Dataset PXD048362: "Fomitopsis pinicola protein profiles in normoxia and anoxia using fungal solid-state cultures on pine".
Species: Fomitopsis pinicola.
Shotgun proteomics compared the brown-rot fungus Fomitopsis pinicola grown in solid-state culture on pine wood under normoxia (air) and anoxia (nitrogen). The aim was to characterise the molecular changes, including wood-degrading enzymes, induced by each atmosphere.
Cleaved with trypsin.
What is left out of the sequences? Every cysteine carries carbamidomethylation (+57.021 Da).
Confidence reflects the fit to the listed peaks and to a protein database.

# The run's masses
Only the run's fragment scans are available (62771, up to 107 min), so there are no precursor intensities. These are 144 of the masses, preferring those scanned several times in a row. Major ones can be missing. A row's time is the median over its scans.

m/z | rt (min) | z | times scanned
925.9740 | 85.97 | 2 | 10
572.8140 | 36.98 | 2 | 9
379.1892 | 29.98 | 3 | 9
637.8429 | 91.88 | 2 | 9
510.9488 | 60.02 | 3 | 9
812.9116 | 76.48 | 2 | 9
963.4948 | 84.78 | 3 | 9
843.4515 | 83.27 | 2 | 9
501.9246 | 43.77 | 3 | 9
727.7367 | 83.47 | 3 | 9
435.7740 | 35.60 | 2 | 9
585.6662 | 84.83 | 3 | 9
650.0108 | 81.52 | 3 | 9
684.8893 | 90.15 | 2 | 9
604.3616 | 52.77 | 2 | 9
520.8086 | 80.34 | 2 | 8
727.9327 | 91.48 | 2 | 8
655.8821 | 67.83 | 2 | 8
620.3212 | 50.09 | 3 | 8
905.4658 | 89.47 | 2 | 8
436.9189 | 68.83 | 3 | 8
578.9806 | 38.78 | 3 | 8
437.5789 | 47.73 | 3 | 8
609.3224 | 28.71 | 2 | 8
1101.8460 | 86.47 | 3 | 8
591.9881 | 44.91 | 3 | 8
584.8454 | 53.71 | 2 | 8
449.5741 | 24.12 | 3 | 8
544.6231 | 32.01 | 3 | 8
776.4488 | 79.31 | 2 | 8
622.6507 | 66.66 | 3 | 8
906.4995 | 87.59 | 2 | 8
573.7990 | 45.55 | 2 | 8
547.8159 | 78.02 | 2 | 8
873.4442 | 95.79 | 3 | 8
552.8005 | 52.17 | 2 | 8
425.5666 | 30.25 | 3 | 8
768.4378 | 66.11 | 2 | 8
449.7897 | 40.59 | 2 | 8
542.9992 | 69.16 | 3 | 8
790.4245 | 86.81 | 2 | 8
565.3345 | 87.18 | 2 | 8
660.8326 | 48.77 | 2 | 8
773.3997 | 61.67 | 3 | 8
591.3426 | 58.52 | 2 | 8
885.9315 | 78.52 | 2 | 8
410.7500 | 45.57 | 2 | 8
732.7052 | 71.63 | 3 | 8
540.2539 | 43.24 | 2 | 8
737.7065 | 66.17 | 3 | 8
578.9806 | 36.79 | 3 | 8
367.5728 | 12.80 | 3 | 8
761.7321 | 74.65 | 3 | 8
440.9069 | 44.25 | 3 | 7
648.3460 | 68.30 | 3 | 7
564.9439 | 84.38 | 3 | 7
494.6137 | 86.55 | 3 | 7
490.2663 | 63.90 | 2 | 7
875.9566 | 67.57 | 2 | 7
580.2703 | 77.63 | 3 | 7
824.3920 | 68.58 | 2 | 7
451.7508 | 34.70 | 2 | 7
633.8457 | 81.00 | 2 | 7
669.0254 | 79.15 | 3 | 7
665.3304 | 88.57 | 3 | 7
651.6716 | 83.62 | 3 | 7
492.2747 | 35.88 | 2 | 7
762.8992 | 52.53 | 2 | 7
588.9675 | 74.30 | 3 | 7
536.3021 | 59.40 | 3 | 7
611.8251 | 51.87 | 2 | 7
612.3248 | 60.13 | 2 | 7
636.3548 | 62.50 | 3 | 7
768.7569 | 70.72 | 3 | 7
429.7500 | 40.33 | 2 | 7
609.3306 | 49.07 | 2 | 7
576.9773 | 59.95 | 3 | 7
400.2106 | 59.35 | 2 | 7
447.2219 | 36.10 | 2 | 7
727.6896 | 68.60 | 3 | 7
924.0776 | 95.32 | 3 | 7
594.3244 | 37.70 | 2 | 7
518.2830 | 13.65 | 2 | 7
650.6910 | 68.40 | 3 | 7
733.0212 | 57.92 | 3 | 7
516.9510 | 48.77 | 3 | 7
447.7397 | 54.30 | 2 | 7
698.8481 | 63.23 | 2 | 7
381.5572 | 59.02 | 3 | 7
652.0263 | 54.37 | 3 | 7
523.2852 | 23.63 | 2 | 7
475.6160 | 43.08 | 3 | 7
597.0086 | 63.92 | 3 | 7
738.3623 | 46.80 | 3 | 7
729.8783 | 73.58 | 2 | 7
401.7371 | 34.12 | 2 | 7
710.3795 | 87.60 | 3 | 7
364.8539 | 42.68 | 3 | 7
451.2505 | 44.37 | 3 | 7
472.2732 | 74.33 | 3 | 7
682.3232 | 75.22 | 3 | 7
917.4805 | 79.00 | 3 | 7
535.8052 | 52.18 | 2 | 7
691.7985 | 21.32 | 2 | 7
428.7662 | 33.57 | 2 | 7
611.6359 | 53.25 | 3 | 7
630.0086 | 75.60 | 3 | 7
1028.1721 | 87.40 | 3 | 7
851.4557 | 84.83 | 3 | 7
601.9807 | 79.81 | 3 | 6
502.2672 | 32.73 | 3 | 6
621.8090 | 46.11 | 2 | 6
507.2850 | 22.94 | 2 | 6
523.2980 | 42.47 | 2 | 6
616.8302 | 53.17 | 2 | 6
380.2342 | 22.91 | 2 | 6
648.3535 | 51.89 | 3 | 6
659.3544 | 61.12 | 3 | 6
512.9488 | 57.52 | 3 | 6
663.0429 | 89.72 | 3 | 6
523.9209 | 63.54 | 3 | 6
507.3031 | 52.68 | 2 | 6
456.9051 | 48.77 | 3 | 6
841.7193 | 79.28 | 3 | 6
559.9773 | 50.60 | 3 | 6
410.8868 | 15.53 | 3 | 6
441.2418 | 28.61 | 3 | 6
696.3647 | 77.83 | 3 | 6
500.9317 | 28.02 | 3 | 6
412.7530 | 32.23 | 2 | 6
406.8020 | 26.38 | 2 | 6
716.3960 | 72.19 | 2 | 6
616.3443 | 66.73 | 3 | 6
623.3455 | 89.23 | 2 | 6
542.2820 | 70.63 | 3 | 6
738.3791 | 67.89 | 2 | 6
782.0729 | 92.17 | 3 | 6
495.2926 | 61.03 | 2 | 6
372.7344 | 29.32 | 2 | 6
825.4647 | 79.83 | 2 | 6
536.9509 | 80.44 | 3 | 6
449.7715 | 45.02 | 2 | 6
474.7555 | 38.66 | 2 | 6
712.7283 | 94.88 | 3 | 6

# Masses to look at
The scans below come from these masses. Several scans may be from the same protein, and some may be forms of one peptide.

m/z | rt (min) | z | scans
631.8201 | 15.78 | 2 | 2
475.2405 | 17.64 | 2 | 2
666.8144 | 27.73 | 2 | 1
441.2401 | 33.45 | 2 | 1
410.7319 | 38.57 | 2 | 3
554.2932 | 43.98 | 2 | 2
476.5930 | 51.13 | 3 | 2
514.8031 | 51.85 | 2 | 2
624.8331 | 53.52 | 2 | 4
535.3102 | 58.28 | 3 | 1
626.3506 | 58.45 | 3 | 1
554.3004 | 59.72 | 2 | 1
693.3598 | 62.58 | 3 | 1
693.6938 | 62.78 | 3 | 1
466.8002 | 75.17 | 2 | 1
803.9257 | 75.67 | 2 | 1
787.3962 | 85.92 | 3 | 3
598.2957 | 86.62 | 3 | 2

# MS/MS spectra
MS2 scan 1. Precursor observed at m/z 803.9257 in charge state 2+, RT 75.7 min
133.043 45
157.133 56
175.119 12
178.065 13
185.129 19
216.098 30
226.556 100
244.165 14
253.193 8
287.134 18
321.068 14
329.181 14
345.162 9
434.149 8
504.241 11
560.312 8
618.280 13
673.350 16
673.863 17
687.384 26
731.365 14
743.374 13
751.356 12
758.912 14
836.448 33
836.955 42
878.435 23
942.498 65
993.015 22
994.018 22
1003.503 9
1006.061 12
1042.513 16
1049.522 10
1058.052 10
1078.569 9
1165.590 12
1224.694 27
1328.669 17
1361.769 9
Fragment ions: 504.241 = y5 | 618.280 = y6 | 731.365 = y7 | 878.435 = y8 | 1078.569 = y10 | 1165.590 = y11 | 185.129 = b2 | 329.181 = b4 | 157.133 = a2 | 244.165 = a3 | 216.098 = internal-ASG
Potential peptides:
* IASGLSSIFLNANDGK - firm

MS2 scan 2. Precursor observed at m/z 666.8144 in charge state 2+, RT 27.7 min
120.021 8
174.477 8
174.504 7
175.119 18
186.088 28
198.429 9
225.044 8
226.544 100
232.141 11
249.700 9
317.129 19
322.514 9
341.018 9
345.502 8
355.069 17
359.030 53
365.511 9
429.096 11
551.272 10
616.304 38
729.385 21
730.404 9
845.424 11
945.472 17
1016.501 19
Fragment ions: 175.119 = y1 | 616.304 = y5 | 729.385 = y6 | 945.472 = y8 | 1016.501 = y9 | 186.088 = b2 | 317.129 = b3
Potential peptides:
* ANMATDIPESQR - firm

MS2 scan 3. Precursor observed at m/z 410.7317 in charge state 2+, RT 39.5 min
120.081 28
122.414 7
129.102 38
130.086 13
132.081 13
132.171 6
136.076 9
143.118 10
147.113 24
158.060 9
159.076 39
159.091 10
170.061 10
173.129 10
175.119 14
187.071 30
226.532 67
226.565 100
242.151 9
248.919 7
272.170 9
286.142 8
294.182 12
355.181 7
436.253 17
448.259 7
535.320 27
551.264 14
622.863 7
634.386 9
Fragment ions: 147.113 = y1 | 294.182 = y2 | 436.253 = y4 | 535.320 = y5 | 634.386 = y6 | 187.071 = b2 | 286.142 = b3 | 129.102 = y1-H2O | 130.086 = y1-NH3 | 159.076 = a2 | 242.151 = internal-VAA | 120.081 = immonium F
Potential peptides:
* DAVVAAFK - firm

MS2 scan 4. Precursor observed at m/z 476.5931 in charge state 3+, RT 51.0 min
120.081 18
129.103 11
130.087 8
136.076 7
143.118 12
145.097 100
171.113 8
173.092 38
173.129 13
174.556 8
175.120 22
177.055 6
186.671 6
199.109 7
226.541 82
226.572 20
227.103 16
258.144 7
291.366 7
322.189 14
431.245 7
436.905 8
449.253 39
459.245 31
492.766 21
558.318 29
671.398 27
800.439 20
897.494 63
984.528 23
Fragment ions: 175.120 = y1 | 322.189 = y2 | 459.245 = y3 | 558.318 = y4 | 671.398 = y5 | 800.439 = y6 | 897.494 = y7 | 449.253 = y7 2+ | 984.528 = y8 | 492.766 = y8 2+ | 173.092 = b2 | 145.097 = a2 | 143.118 = internal-GL-CO | 171.113 = internal-GL | 199.109 = internal-PE-CO | 227.103 = internal-PE | 258.144 = internal-GLS | 120.081 = immonium F
Potential peptides:
* TATGLSPEIVHFR - firm

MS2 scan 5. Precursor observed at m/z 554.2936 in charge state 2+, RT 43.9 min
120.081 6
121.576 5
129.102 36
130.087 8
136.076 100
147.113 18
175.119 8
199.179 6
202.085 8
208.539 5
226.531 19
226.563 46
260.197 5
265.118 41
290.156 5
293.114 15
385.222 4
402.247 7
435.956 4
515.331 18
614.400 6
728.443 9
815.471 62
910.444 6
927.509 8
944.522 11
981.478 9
Fragment ions: 175.119 = y1 | 402.247 = y3 | 515.331 = y4 | 614.400 = y5 | 728.443 = y6 | 815.471 = y7 | 944.522 = y8 | 293.114 = b2 | 385.222 = y3-NH3 | 265.118 = a2 | 136.076 = immonium Y
Potential peptides:
* YESNVLNIR - firm

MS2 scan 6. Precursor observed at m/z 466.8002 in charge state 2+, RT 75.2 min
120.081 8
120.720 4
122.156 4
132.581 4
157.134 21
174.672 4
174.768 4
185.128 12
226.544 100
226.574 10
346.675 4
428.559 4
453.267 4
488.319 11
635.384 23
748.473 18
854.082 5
Fragment ions: 488.319 = y4 | 635.384 = y5 | 748.473 = y6 | 185.128 = b2 | 157.134 = a2 | 120.081 = immonium F
Potential peptides:
* ALIFTLVR - fair
* ALLFTLVR - speculative
Leucine and isoleucine cannot be told apart here.

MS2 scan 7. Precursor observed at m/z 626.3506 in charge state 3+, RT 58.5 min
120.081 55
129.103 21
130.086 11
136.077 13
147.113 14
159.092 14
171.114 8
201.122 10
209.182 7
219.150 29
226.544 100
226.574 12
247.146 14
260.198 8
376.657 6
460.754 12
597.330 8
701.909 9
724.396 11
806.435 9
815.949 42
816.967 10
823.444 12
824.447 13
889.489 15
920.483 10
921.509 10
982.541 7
Fragment ions: 147.113 = y1 | 260.198 = y2 | 815.949 = y14 2+ | 889.489 = y15 2+ | 247.146 = b2 | 129.103 = y1-H2O | 130.086 = y1-NH3 | 219.150 = a2 | 120.081 = immonium F
Potential peptides:
* VFALLREESEKVSELK - good

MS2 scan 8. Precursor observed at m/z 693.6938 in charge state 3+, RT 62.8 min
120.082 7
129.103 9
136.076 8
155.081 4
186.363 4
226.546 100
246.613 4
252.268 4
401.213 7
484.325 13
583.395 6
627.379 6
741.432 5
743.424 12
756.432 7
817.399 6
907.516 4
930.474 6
Fragment ions: 401.213 = y3 | 627.379 = y5 | 756.432 = y6 | 817.399 = b7 | 930.474 = b8 | 136.076 = immonium Y
Potential peptides:
* KSETEELIYTQEIIPER at M+1 - good

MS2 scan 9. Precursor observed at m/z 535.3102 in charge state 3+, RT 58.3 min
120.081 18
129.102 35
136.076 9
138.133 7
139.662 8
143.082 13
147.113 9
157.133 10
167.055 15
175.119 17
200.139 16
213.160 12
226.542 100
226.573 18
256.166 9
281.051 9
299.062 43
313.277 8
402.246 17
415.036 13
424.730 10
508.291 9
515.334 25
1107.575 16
Compared with scan 5, this peptide measures about 496.34 Da heavier. Recurring here: that scan's y1, y3 and y4.
Fragment ions: 175.119 = y1 | 402.246 = y3 | 515.334 = y4 | 1107.575 = y9 | 143.082 = b2 | 256.166 = b3 | 136.076 = immonium Y
Potential peptides:
* AAILKYESNVLNIR - good

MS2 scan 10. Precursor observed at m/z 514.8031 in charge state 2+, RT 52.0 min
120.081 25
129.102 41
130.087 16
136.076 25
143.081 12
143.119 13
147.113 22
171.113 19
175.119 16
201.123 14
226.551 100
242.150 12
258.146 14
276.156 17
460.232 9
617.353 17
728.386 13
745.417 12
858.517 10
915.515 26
Fragment ions: 147.113 = y1 | 276.156 = y2 | 617.353 = y5 | 745.417 = y6 | 915.515 = y8 | 171.113 = b2 | 129.102 = y1-H2O | 130.087 = y1-NH3 | 258.146 = y2-H2O | 728.386 = y6-NH3 | 143.119 = a2
Potential peptides:
* IGLQLVEEK - firm

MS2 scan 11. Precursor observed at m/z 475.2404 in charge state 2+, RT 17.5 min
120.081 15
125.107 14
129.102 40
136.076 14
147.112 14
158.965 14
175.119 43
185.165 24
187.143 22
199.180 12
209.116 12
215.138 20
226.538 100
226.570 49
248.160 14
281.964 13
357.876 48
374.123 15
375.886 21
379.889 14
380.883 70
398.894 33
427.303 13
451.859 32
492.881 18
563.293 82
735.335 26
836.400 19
Fragment ions: 175.119 = y1 | 563.293 = y4 | 735.335 = y6 | 836.400 = y7 | 215.138 = b2 | 187.143 = a2 | 136.076 = immonium Y
Potential peptides:
* LTGDPQYR - fair

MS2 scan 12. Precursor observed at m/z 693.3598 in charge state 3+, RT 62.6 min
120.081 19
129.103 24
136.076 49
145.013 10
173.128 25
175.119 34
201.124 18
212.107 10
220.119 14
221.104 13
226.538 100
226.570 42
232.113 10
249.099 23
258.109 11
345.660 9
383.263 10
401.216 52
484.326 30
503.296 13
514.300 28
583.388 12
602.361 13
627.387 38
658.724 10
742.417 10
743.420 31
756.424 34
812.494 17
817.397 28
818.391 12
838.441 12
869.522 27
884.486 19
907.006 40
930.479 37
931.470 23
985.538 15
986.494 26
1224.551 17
Fragment ions: 175.119 = y1 | 401.216 = y3 | 514.300 = y4 | 627.387 = y5 | 756.424 = y6 | 884.486 = y7 | 985.538 = y8 | 817.397 = b7 | 930.479 = b8 | 136.076 = immonium Y
Potential peptides:
* KSETEELIYTQEIIPER - firm

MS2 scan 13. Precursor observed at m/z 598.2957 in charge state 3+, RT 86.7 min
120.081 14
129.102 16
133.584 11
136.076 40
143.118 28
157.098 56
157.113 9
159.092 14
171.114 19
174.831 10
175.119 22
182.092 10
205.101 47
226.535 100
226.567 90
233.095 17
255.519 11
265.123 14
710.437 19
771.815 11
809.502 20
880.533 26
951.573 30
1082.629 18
Fragment ions: 175.119 = y1 | 710.437 = y6 | 809.502 = y7 | 880.533 = y8 | 951.573 = y9 | 1082.629 = y10 | 233.095 = b2 | 205.101 = a2 | 136.076 = immonium Y
Potential peptides:
* TMYEDAMAAVTAHLIR - good

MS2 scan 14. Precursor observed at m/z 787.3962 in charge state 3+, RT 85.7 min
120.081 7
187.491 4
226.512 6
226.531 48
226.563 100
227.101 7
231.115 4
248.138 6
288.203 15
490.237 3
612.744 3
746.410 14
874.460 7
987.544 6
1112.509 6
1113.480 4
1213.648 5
Fragment ions: 288.203 = y2 | 746.410 = y6 | 874.460 = y7 | 987.544 = y8 | 1213.648 = y10 | 248.138 = a2 | 120.081 = immonium F
Potential peptides:
* QFFCIHGGLSPELQTLEDIR - good

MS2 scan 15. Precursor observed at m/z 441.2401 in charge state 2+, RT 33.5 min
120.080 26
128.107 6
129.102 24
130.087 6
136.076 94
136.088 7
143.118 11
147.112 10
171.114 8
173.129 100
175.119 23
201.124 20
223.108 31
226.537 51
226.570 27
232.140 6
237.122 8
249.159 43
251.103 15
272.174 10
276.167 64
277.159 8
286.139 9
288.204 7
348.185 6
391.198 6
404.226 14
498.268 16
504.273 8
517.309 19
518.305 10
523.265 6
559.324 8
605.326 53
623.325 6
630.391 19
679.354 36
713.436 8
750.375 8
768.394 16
Fragment ions: 175.119 = y1 | 276.167 = y2 | 391.198 = y3 | 504.273 = y4 | 605.326 = y5 | 768.394 = y6 | 277.159 = b2 | 750.375 = y6-H2O | 249.159 = a2 | 136.076 = immonium Y
Potential peptides:
* LYTLDTR - good

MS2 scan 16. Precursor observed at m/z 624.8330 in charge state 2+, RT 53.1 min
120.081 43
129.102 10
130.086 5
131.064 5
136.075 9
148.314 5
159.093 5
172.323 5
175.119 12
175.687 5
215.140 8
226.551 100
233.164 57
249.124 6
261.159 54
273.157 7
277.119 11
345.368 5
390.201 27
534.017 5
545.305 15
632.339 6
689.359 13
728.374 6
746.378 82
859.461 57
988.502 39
Fragment ions: 175.119 = y1 | 545.305 = y5 | 632.339 = y6 | 689.359 = y7 | 746.378 = y8 | 859.461 = y9 | 988.502 = y10 | 261.159 = b2 | 390.201 = b3 | 728.374 = y8-H2O | 233.164 = a2 | 249.124 = internal-FE-CO | 277.119 = internal-FE | 120.081 = immonium F
Potential peptides:
* LFELGGSPATTR - firm

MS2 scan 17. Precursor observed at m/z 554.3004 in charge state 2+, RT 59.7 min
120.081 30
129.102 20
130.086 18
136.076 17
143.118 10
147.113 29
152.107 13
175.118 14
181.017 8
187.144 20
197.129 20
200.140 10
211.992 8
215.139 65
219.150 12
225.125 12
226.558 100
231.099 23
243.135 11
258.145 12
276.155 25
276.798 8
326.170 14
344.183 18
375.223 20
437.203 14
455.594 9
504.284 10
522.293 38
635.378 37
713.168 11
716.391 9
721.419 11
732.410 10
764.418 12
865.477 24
Fragment ions: 147.113 = y1 | 276.155 = y2 | 375.223 = y3 | 522.293 = y4 | 635.378 = y5 | 764.418 = y6 | 865.477 = y7 | 243.135 = b2 | 344.183 = b3 | 129.102 = y1-H2O | 130.086 = y1-NH3 | 258.145 = y2-H2O | 504.284 = y4-H2O | 225.125 = b2-H2O | 326.170 = b3-H2O | 215.139 = a2 | 231.099 = internal-TE | 120.081 = immonium F
Potential peptides:
* ELTEIFVEK - firm

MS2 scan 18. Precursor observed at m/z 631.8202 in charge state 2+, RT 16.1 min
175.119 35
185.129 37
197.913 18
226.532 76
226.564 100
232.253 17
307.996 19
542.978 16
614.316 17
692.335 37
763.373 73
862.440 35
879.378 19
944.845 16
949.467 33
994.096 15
Fragment ions: 175.119 = y1 | 692.335 = y7 | 763.373 = y8 | 862.440 = y9 | 949.467 = y10 | 185.129 = b2
Potential peptides:
* LAESVAGGQSSTR - firm

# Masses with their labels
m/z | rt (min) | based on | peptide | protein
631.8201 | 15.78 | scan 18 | LAESVAGGQSSTR | Serine/threonine-protein phosphatase (S8EKY3)
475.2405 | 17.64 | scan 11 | LTGDPQYR (uncertain) | alpha-1,2-Mannosidase (S8DN03), if the peptide is right
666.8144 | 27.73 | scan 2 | ANMATDIPESQR | Cytochrome P450 (S8EJM6)
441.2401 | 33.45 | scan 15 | LYTLDTR | Cytochrome P450 (S8EJM6)
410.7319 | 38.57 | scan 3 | DAVVAAFK | alpha-1,2-Mannosidase (S8DN03)
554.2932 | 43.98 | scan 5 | YESNVLNIR | Serine/threonine-protein phosphatase (S8EKY3)
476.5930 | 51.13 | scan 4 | TATGLSPEIVHFR | alpha-1,2-Mannosidase (S8DN03)
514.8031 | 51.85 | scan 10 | IGLQLVEEK | Cytochrome P450 (S8EJM6)
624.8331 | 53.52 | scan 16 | LFELGGSPATTR | Serine/threonine-protein phosphatase (S8EKY3)
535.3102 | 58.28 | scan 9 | AAILKYESNVLNIR | Serine/threonine-protein phosphatase (S8EKY3)
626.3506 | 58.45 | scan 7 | VFALLREESEKVSELK | Serine/threonine-protein phosphatase (S8EKY3)
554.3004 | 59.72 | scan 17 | ELTEIFVEK | Cytochrome P450 (S8EJM6)
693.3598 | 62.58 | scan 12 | KSETEELIYTQEIIPER | alpha-1,2-Mannosidase (S8DN03)
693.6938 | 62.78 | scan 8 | KSETEELIYTQEIIPER at M+1 | alpha-1,2-Mannosidase (S8DN03)
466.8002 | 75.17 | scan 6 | ALIFTLVR (I or L uncertain) | Cytochrome P450 (S8EJM6)
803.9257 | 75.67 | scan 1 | IASGLSSIFLNANDGK | alpha-1,2-Mannosidase (S8DN03)
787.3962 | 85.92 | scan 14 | QFFCIHGGLSPELQTLEDIR | Serine/threonine-protein phosphatase (S8EKY3)
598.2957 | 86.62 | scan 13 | TMYEDAMAAVTAHLIR | alpha-1,2-Mannosidase (S8DN03)

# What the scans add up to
- Scans 1, 3, 4, 8, 12 and 13: 5 peptides of alpha-1,2-Mannosidase (FOMPIDRAFT_158032, S8DN03, Fomitopsis schrenkii). These scans cover residues 57-64, 243-258, 293-325 and 397-409 of its 548 residues. Scan 11 may belong here too.
- Scans 2, 6, 10, 15 and 17: 5 peptides of Cytochrome P450 (FOMPIDRAFT_1045390, S8EJM6, Fomitopsis schrenkii). These scans cover residues 87-93, 152-160, 264-272, 302-313 and 495-502 of its 546 residues.
- Scans 5, 7, 9, 14, 16 and 18: 6 peptides of Serine/threonine-protein phosphatase (FOMPIDRAFT_73079, S8EKY3, Fomitopsis schrenkii). These scans cover residues 129-140, 222-241, 347-360, 449-464 and 627-639 of its 647 residues.